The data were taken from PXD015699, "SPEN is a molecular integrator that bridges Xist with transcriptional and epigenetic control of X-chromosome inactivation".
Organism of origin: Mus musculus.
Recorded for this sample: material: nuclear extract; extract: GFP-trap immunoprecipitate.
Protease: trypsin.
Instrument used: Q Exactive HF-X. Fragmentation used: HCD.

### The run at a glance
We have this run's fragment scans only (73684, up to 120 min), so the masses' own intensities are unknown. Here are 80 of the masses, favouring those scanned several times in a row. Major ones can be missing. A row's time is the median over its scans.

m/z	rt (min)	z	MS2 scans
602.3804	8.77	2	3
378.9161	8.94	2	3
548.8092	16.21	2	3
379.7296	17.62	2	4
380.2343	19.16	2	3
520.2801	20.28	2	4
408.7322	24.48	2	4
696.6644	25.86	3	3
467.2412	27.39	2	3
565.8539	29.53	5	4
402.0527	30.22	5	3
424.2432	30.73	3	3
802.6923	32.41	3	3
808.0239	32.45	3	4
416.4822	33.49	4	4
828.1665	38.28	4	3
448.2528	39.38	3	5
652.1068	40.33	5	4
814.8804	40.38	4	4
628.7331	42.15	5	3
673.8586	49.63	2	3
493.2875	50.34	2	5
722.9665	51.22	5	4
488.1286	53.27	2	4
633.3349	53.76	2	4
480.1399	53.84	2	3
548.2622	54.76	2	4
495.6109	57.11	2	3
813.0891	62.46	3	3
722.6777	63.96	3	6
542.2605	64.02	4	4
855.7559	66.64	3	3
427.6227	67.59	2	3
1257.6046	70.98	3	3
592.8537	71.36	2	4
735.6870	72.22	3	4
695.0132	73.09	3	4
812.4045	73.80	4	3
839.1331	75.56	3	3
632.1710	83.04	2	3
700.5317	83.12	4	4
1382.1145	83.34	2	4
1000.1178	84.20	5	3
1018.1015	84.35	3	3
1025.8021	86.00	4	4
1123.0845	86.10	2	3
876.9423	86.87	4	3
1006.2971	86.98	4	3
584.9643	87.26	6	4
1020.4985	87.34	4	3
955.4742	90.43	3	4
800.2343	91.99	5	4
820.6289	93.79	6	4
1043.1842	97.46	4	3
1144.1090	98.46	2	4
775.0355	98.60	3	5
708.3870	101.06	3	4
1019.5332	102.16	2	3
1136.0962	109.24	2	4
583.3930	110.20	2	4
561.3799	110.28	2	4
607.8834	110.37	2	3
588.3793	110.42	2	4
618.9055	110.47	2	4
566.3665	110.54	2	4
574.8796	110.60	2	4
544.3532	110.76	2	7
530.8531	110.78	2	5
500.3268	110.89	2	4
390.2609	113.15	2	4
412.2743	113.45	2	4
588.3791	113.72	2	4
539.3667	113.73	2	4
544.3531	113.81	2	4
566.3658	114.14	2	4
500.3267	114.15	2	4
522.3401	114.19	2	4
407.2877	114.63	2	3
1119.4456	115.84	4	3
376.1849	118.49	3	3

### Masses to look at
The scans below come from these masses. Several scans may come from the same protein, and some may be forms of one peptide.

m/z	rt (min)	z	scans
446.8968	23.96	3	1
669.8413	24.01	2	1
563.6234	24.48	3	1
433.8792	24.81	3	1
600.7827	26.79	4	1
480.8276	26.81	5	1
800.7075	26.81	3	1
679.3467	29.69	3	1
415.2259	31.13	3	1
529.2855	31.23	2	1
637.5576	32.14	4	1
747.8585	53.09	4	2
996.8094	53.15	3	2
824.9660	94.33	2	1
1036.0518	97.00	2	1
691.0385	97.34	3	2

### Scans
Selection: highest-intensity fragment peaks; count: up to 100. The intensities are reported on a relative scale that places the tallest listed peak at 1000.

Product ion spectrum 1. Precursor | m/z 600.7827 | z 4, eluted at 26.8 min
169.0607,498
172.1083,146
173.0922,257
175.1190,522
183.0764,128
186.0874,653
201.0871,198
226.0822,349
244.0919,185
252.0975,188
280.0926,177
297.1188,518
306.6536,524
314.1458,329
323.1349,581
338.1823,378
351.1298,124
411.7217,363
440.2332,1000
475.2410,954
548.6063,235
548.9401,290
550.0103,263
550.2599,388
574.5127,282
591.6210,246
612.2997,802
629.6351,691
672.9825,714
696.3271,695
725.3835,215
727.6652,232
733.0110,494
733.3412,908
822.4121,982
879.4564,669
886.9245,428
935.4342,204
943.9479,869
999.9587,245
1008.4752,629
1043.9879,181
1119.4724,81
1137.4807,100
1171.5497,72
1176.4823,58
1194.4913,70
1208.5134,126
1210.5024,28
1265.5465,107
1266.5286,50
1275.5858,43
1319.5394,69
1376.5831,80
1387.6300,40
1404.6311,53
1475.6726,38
Candidate sequences:
* ANQAENESTRQYEGPLHHYR (99%)
Fragment annotation:
b2-NH3 169.0607
internal-AE-CO 173.0922
y1 175.1190
internal-AE-H2O 183.0764
b2 186.0874
internal-AE 201.0871
internal-EN-H2O 226.0822
internal-EN 244.0919
b3-NH3 297.1188
y4(2+) 306.6536
b3 314.1458
y2 338.1823
y6(2+) 411.7217
y7(2+) 440.2332
y3 475.2410
y13(3+) 548.6063
y13(3+) 13C 548.9401
y14(3+) 591.6210
y4 612.2997
y15(3+) 629.6351
y17(3+) 696.3271
y5 725.3835
y13(2+) 822.4121
y7 879.4564
y14(2+) 886.9245
y15-NH3(2+) 935.4342
y15(2+) 943.9479
y16-NH3(2+) 999.9587
y16(2+) 1008.4752
y17(2+) 1043.9879

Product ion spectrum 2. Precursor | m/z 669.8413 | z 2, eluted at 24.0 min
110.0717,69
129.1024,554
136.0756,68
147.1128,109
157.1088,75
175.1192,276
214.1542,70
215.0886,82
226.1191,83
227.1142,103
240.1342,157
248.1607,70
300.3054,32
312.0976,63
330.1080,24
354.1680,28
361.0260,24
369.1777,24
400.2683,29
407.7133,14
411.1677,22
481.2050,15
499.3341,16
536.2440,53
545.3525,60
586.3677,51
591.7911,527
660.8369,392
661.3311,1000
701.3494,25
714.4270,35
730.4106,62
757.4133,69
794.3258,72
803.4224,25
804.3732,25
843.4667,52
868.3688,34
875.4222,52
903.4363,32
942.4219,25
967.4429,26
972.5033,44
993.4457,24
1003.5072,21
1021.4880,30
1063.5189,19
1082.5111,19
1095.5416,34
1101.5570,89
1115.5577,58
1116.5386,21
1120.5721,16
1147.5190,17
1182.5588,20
Candidate sequences:
* SRYEEELRTR (98%)
Fragment annotation:
imm(Y) 136.0756
y1-H2O 157.1088
y1 175.1192
b2-NH3 227.1142
b4 536.2440
y4 545.3525
precursor-H2O(2+) 660.8369
precursor-NH3(2+) 661.3311
b6 794.3258
y6 803.4224
b8 1063.5189
y8 1095.5416
b9-NH3 1147.5190

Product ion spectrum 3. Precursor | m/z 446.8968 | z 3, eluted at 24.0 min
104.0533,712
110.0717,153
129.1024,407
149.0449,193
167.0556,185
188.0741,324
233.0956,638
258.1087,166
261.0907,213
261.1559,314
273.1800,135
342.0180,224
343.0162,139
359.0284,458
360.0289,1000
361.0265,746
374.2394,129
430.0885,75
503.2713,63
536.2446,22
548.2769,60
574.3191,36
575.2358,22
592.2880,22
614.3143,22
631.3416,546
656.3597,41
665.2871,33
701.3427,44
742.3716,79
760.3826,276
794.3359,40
Candidate sequences:
* SRYEEELRTR (90%)
Fragment annotation:
y4(2+) 273.1800
b4 536.2446
y8(2+) 548.2769
b5 665.2871
b6 794.3359

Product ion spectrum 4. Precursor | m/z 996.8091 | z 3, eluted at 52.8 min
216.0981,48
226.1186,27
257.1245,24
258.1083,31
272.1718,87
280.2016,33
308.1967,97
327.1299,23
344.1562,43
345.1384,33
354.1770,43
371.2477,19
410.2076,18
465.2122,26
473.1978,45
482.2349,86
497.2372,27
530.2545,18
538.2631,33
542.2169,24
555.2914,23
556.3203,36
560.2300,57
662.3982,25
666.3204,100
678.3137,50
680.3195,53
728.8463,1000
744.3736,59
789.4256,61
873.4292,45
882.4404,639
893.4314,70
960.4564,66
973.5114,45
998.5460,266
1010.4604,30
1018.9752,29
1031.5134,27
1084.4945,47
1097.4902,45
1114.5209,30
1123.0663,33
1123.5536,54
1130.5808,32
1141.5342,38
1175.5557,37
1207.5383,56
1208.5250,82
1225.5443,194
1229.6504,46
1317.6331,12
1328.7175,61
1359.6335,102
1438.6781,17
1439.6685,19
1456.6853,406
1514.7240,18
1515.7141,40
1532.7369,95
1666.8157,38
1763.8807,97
Candidate sequences:
* SQQESPSPQQQPPLPPSSQSEGMGQVPR (99%)
Fragment annotation:
b2 216.0981
internal-PQ 226.1186
internal-QQ 257.1245
internal-QE 258.1083
y2 272.1718
internal-PPL 308.1967
b3-NH3 327.1299
b3 344.1562
internal-QES 345.1384
internal-PQQ 354.1770
b4 473.1978
internal-PQQQ 482.2349
internal-PPSSQ 497.2372
internal-PSPQQ 538.2631
b5-H2O 542.2169
y5 556.3203
b5 560.2300
internal-PSPQQQ 666.3204
y13(2+) 680.3195
y14(2+) 728.8463
y8 873.4292
y17(2+) 882.4404
y9 960.4564
b10 1097.4902
y11 1175.5557
b11-H2O 1207.5383
b11-NH3 1208.5250
b11 1225.5443
y13 1359.6335
y14-H2O 1438.6781
y14-NH3 1439.6685
y14 1456.6853
b14-H2O 1514.7240
b14-NH3 1515.7141
b14 1532.7369
y16 1666.8157
y17 1763.8807

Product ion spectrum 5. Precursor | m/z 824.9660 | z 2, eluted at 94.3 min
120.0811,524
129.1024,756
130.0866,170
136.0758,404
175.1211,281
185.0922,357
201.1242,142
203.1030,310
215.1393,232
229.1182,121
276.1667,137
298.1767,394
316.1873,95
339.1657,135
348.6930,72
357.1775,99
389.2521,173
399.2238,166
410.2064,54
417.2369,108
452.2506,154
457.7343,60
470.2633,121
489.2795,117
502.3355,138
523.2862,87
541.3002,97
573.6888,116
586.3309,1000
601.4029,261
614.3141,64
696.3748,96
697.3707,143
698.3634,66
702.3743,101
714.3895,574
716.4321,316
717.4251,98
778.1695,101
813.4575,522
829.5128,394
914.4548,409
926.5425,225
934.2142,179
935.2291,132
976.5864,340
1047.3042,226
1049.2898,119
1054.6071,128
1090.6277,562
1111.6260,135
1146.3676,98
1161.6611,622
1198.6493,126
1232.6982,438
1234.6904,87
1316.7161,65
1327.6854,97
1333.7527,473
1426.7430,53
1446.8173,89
Candidate sequences:
* TTITAANFIDVIITR (99%)
Fragment annotation:
imm(F) 120.0811
y1 175.1211
b2-H2O 185.0922
internal-ID-CO 201.1242
b2 203.1030
internal-TI 215.1393
internal-ID 229.1182
y2 276.1667
b3-H2O 298.1767
b3 316.1873
y3 389.2521
b4-H2O 399.2238
b4 417.2369
b5-H2O 470.2633
y4 502.3355
b6-H2O 541.3002
y5 601.4029
y6 716.4321
y7 829.5128
y8 976.5864
y9 1090.6277
y10 1161.6611
y11 1232.6982
y12-NH3 1316.7161
y12 1333.7527
y13 1446.8173

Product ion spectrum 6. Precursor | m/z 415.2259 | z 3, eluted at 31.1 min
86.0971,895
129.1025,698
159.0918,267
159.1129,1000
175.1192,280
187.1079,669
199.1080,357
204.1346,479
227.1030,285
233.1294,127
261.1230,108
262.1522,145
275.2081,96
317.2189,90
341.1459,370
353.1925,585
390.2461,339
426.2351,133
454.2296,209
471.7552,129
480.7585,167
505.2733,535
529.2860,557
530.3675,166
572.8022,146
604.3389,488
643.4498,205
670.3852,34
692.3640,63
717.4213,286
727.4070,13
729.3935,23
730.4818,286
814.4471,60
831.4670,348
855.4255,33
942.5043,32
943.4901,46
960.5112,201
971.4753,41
Candidate sequences:
* VSPENLVDKSR (99%)
Fragment annotation:
imm(L/I) 86.0971
a2 159.1129
y1 175.1192
b2 187.1079
internal-PE-CO 199.1080
internal-PE 227.1030
y2 262.1522
internal-PEN 341.1459
y9(3+) 353.1925
y3 390.2461
internal-PENL 454.2296
y8-H2O(2+) 471.7552
y8(2+) 480.7585
y4 505.2733
y9(2+) 529.2860
y10(2+) 572.8022
y5 604.3389
y6 717.4213
y7-NH3 814.4471
y7 831.4670
y8-H2O 942.5043
y8-NH3 943.4901
y8 960.5112

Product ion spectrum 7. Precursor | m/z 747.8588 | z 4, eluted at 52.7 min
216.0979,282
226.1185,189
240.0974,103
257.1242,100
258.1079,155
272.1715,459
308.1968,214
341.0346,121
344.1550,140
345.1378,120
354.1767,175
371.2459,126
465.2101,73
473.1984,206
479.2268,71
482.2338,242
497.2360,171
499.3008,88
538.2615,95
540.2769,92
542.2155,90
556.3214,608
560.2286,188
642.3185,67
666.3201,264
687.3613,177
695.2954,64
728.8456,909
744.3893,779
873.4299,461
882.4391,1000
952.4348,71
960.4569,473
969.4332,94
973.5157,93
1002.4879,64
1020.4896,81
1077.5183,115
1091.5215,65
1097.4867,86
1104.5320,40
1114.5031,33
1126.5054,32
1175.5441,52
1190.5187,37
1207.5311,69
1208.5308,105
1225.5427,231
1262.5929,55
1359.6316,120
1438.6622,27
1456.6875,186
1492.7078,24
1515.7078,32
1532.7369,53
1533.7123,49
Same neutral mass as scan 4, at another charge and at about the same time. The peaks in common include scan 4's y5, y8, y9, y11, y13, y14, y14(2+) and y17(2+).
Candidate sequences:
* SQQESPSPQQQPPLPPSSQSEGMGQVPR (99%)
Fragment annotation:
b2 216.0979
internal-PQ 226.1185
internal-QE-H2O 240.0974
internal-QQ 257.1242
internal-QE 258.1079
y2 272.1715
internal-PPL 308.1968
b3 344.1550
internal-QES 345.1378
internal-PQQ 354.1767
y3 371.2459
b4 473.1984
internal-PQQQ 482.2338
internal-PPSSQ 497.2360
y4 499.3008
internal-PSPQQ 538.2615
b5-H2O 542.2155
y5 556.3214
b5 560.2286
internal-PSPQQQ 666.3201
y6 687.3613
y14(2+) 728.8456
y7 744.3893
y8 873.4299
y17(2+) 882.4391
y9 960.4569
b9 969.4332
b10 1097.4867
y11 1175.5441
b11-H2O 1207.5311
b11-NH3 1208.5308
b11 1225.5427
y12 1262.5929
y13 1359.6316
y14-H2O 1438.6622
y14 1456.6875
b14-NH3 1515.7078
b14 1532.7369

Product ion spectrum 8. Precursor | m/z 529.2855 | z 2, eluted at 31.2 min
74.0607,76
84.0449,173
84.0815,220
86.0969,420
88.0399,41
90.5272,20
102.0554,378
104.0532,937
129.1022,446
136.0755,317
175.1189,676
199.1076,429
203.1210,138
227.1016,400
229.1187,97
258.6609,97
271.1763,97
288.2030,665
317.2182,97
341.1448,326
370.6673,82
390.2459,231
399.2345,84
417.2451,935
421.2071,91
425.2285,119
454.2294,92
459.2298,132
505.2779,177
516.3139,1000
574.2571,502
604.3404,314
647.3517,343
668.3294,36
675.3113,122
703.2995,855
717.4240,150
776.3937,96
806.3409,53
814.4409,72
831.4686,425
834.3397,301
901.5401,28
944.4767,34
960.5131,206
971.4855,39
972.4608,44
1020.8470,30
Compared with scan 6, the neutral mass is about 186.10 Da lighter. Shared peaks include that scan's y1, y3, y4, y5, y6, y7 and y8.
Candidate sequences:
* PENLVDKSR (99%)
Fragment annotation:
imm(E-H2O) 84.0449
imm(K-NH3) 84.0815
imm(L/I) 86.0969
imm(D) 88.0399
imm(E) 102.0554
y1 175.1189
a2 199.1076
b2 227.1016
b3 341.1448
y3 390.2459
b4 454.2294
y4 505.2779
y5 604.3404
b6 668.3294
y6 717.4240
y7-NH3 814.4409
y7 831.4686
y8 960.5131

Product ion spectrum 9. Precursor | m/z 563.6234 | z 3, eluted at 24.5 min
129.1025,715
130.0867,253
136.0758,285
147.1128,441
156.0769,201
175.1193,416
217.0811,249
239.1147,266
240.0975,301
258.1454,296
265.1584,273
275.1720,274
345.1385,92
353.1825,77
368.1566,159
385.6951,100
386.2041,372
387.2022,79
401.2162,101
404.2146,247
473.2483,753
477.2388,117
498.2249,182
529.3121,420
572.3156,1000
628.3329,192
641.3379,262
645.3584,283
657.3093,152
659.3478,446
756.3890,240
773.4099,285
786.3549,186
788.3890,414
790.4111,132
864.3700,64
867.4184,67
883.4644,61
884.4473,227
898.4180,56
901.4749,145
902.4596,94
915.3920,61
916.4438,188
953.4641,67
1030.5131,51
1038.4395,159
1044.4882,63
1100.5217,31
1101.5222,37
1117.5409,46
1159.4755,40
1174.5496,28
Candidate sequences:
* SRSAAVSEQQQLEQK (99%)
Fragment annotation:
y1-H2O 129.1025
y1-NH3 130.0867
y1 147.1128
internal-SE 217.0811
y2-NH3 258.1454
y2 275.1720
internal-SEQ 345.1385
b8-H2O(2+) 385.6951
y3-H2O 386.2041
y3 404.2146
b5 473.2483
b6 572.3156
y5-NH3 628.3329
b7-H2O 641.3379
y5 645.3584
b7 659.3478
y6-NH3 756.3890
y6 773.4099
b8 788.3890
y7-H2O 883.4644
y7-NH3 884.4473
y7 901.4749
b9 916.4438
y8 1030.5131
y9-NH3 1100.5217
y9-NH3 13C 1101.5222
y9 1117.5409

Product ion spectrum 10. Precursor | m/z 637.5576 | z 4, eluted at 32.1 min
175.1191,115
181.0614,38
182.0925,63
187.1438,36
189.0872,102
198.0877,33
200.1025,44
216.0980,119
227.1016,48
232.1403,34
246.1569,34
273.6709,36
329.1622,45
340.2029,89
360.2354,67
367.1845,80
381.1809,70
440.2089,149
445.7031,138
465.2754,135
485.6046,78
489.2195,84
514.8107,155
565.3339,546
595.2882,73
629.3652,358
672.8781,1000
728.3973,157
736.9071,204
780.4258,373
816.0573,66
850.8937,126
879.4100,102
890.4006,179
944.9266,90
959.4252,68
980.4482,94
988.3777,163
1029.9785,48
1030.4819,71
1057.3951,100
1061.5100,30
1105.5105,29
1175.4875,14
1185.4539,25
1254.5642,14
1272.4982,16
Candidate sequences:
* TSSRYS(ph)PESQSQTVLHPRPGPR (90%)
Fragment annotation:
y1 175.1191
b2 189.0872
internal-SQ-H2O 198.0877
internal-SQ 216.0980
internal-PE 227.1016
y6(2+) 340.2029
b7-H3PO4(2+) 381.1809
b8-H3PO4(2+) 445.7031
y8(2+) 465.2754
b9-H3PO4(2+) 489.2195
y9(2+) 514.8107
y10(2+) 565.3339
b5 595.2882
y11(2+) 629.3652
y12(2+) 672.8781
y13-NH3(2+) 728.3973
y13(2+) 736.9071
y14(2+) 780.4258
y21(3+) 816.0573
b8-H3PO4 890.4006
b8 988.3777
b9-H2O 1057.3951
b10-H2O 1185.4539
b11-H2O 1272.4982

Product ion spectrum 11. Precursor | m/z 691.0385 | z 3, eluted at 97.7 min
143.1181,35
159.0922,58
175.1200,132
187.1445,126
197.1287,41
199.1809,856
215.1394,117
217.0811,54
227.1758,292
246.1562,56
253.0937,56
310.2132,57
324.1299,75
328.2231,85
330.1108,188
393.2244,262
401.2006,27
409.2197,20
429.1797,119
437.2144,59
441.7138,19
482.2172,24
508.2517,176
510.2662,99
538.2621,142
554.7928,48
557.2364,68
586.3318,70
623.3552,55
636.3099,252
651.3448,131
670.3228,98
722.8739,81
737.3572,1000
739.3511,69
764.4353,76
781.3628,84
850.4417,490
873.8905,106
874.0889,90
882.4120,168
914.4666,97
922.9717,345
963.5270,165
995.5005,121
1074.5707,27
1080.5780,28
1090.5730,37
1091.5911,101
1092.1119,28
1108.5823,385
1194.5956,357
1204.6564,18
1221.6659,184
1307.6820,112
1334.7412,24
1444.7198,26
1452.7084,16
Candidate sequences:
* LITLADHICQIITQDFAR (99%)
Fragment annotation:
y1 175.1200
internal-IT-CO 187.1445
internal-IT-H2O 197.1287
a2 199.1809
internal-IT 215.1394
b2 227.1758
y2 246.1562
internal-DH 253.0937
b3-H2O 310.2132
internal-ADH 324.1299
b3 328.2231
y3 393.2244
internal-TLAD 401.2006
internal-LADH 437.2144
internal-HICQ 482.2172
y4 508.2517
b10(2+) 554.7928
y5 636.3099
y12(2+) 722.8739
y6 737.3572
b7 764.4353
y7 850.4417
y16(2+) 922.9717
y8 963.5270
b10-H2O 1090.5730
y9 1091.5911
b10 1108.5823
y10 1194.5956
b11 1221.6659
y11 1307.6820
b12 1334.7412

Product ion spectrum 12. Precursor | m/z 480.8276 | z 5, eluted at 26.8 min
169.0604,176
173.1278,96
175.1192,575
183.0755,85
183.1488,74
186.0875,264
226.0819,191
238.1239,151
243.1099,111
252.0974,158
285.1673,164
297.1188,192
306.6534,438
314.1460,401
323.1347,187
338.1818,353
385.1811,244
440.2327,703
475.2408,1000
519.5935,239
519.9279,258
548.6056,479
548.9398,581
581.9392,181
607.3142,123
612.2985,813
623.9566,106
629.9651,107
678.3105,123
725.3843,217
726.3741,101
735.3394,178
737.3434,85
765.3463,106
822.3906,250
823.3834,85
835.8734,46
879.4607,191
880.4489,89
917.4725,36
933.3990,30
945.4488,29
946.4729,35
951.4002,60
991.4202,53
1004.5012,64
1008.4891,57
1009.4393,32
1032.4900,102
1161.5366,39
Same neutral mass as scan 1, in a different charge state and at about the same time. Shared peaks include that scan's y2, y3, y4, y4(2+), y5, y7, y7(2+) and y13(3+).
Candidate sequences:
* ANQAENESTRQYEGPLHHYR (99%)
Fragment annotation:
b2-NH3 169.0604
y1 175.1192
b2 186.0875
y3(2+) 238.1239
internal-NQ 243.1099
internal-RQ 285.1673
b3-NH3 297.1188
y4(2+) 306.6534
b3 314.1460
y2 338.1818
b4 385.1811
y7(2+) 440.2327
y3 475.2408
y12(3+) 519.5935
y12(3+) 13C 519.9279
y13(3+) 548.6056
y13(3+) 13C 548.9398
y4 612.2985
y5 725.3843
y7 879.4607

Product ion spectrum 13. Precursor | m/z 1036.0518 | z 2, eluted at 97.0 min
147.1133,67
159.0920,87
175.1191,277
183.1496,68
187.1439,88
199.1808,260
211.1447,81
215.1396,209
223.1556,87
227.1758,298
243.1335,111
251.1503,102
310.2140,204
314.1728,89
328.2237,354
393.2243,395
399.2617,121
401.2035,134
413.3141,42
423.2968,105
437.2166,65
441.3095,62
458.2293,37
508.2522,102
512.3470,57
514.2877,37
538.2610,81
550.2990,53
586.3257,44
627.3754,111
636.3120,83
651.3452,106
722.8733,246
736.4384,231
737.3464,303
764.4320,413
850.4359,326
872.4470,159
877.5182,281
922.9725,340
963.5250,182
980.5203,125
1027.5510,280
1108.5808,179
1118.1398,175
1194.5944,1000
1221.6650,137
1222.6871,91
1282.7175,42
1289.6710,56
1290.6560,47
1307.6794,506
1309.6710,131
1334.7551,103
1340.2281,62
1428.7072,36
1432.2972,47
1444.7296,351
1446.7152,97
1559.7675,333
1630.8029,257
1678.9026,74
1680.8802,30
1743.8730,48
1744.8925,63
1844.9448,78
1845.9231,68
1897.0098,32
Same neutral mass as scan 11, in a different charge state. Recurring here: scan 11's y4, y5, y7, y8, y10, y11, y12(2+) and y16(2+).
Candidate sequences:
* LITLADHICQIITQDFAR (99%)
Fragment annotation:
y1 175.1191
internal-IT-CO 187.1439
a2 199.1808
internal-IT 215.1396
internal-HI-CO 223.1556
b2 227.1758
internal-HI 251.1503
b3-H2O 310.2140
b3 328.2237
y3 393.2243
internal-ITLA 399.2617
internal-TLAD 401.2035
a4 413.3141
b4-H2O 423.2968
internal-LADH 437.2166
b4 441.3095
y4 508.2522
b5 512.3470
b6 627.3754
y5 636.3120
y12(2+) 722.8733
a7 736.4384
b7 764.4320
y7 850.4359
y15(2+) 872.4470
b8 877.5182
y16(2+) 922.9725
y8 963.5250
b9 980.5203
precursor-NH3(2+) 1027.5510
b10 1108.5808
y10 1194.5944
b11 1221.6650
y11-H2O 1289.6710
y11-NH3 1290.6560
y11 1307.6794
b12 1334.7551
y12 1444.7296
y13 1559.7675
y14 1630.8029
b15 1678.9026
y15 1743.8730
y16 1844.9448
b17 1897.0098

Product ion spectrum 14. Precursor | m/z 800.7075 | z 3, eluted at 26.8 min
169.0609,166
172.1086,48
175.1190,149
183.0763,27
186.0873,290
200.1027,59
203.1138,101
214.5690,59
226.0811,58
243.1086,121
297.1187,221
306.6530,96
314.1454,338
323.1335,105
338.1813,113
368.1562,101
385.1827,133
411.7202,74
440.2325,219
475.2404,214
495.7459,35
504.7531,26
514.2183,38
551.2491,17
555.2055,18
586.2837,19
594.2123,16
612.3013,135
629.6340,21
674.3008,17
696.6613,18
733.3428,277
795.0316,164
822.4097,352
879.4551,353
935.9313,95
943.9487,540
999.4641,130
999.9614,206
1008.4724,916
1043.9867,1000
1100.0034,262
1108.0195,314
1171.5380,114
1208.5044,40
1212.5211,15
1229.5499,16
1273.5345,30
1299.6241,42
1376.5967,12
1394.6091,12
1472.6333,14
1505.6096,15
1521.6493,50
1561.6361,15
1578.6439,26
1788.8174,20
Same neutral mass as scan 12, in a different charge state and at about the same time. Shared peaks include scan 12's b4, y1, y2, y3, y4, y4(2+), y7 and y7(2+).
Candidate sequences:
* ANQAENESTRQYEGPLHHYR (99%)
Fragment annotation:
b2-NH3 169.0609
internal-QA-CO 172.1086
y1 175.1190
b2 186.0873
internal-QA 200.1027
internal-NQ 243.1086
b3-NH3 297.1187
y4(2+) 306.6530
b3 314.1454
y2 338.1813
b4-NH3 368.1562
b4 385.1827
y6(2+) 411.7202
y7(2+) 440.2325
y3 475.2404
y8-H2O(2+) 495.7459
y8(2+) 504.7531
b10(2+) 551.2491
y9(2+) 586.2837
y4 612.3013
precursor-NH3(3+) 795.0316
y13(2+) 822.4097
y7 879.4551
y15(2+) 943.9487
y16-H2O(2+) 999.4641
y16-NH3(2+) 999.9614
y16(2+) 1008.4724
y17(2+) 1043.9867
y18(2+) 1108.0195
b11-NH3 1212.5211
b11 1229.5499
y10 1299.6241
b13 1521.6493
b14-NH3 1561.6361
b16 1788.8174

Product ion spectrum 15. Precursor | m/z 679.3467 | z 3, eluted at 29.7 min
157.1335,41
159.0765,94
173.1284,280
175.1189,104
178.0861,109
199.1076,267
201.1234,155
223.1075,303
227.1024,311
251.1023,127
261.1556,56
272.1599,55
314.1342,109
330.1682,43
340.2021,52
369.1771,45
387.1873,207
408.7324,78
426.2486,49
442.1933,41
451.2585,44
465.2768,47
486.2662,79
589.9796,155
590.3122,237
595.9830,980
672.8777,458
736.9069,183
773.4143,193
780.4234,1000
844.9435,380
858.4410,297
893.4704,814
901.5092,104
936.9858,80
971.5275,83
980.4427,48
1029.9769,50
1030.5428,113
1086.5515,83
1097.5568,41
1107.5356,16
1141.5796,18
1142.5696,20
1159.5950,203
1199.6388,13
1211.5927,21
Relative to scan 10, this peptide measures about 511.18 Da lighter. Recurring here: scan 10's y1, y6(2+), y8(2+), y12(2+), y13(2+) and y14(2+).
Candidate sequences:
* YSPESQSQTVLHPRPGPR (99%)
Fragment annotation:
internal-TV-CO 173.1284
y1 175.1189
internal-PE-CO 199.1076
internal-TV 201.1234
a2 223.1075
internal-PE 227.1024
b2 251.1023
internal-SPE 314.1342
y6(2+) 340.2021
y7(2+) 408.7324
y4 426.2486
internal-PESQ 442.1933
y8(2+) 465.2768
y16(3+) 595.9830
y12(2+) 672.8777
y13(2+) 736.9069
y14(2+) 780.4234
y15(2+) 844.9435
y16(2+) 893.4704
y17(2+) 936.9858

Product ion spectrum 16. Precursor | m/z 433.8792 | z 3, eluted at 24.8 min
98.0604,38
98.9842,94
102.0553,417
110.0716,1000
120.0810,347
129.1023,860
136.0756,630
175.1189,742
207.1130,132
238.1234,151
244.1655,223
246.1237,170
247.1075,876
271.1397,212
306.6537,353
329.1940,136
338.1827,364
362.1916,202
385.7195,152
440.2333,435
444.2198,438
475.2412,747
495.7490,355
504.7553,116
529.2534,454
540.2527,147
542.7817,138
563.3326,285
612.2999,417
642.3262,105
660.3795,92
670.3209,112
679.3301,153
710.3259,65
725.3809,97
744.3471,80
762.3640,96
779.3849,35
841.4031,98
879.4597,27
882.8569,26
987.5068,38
Against scan 14, the neutral mass is about 1100.48 Da lighter. Shared peaks include scan 14's y1, y2, y3, y4, y4(2+), y7, y7(2+) and y8(2+).
Candidate sequences:
* QYEGPLHHYR (99%)
Fragment annotation:
imm(E) 102.0553
imm(H) 110.0716
imm(Y) 136.0756
y1 175.1189
y3(2+) 238.1234
y4(2+) 306.6537
y2 338.1827
y7(2+) 440.2333
y3 475.2412
y8-H2O(2+) 495.7490
y8(2+) 504.7553
y4 612.2999
b6-H2O 670.3209
y5 725.3809
y7 879.4597

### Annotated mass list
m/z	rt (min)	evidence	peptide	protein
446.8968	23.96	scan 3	SRYEEELRTR	Ncor1
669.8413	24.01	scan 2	SRYEEELRTR	Ncor1
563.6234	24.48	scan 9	SRSAAVSEQQQLEQK	Ncor1
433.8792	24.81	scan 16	QYEGPLHHYR	Ncor1
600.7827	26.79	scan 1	ANQAENESTRQYEGPLHHYR	Ncor1
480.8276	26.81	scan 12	ANQAENESTRQYEGPLHHYR	Ncor1
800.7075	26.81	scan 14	ANQAENESTRQYEGPLHHYR	Ncor1
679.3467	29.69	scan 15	YSPESQSQTVLHPRPGPR	Ncor1
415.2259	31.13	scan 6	VSPENLVDKSR	Ncor1
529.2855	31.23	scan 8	PENLVDKSR	Ncor1
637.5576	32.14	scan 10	TSSRYS(ph)PESQSQTVLHPRPGPR	Ncor1
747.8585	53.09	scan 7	SQQESPSPQQQPPLPPSSQSEGMGQVPR	Ncor1
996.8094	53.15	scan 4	SQQESPSPQQQPPLPPSSQSEGMGQVPR	Ncor1
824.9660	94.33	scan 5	TTITAANFIDVIITR	Ncor1
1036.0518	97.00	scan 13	LITLADHICQIITQDFAR	Ncor1
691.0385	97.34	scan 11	LITLADHICQIITQDFAR	Ncor1

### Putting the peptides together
- Scans 1, 2, 3, 4, 5, 6, 7, 8, 9, 10, 11, 12, 13, 14, 15 and 16: 11 peptides of Nuclear receptor corepressor 1 (Ncor1, Q60974). These scans cover residues 1871-1885, 1929-1938, 1941-1955, 2015-2062, 2066-2083 and 2111-2143 of its 2453 residues.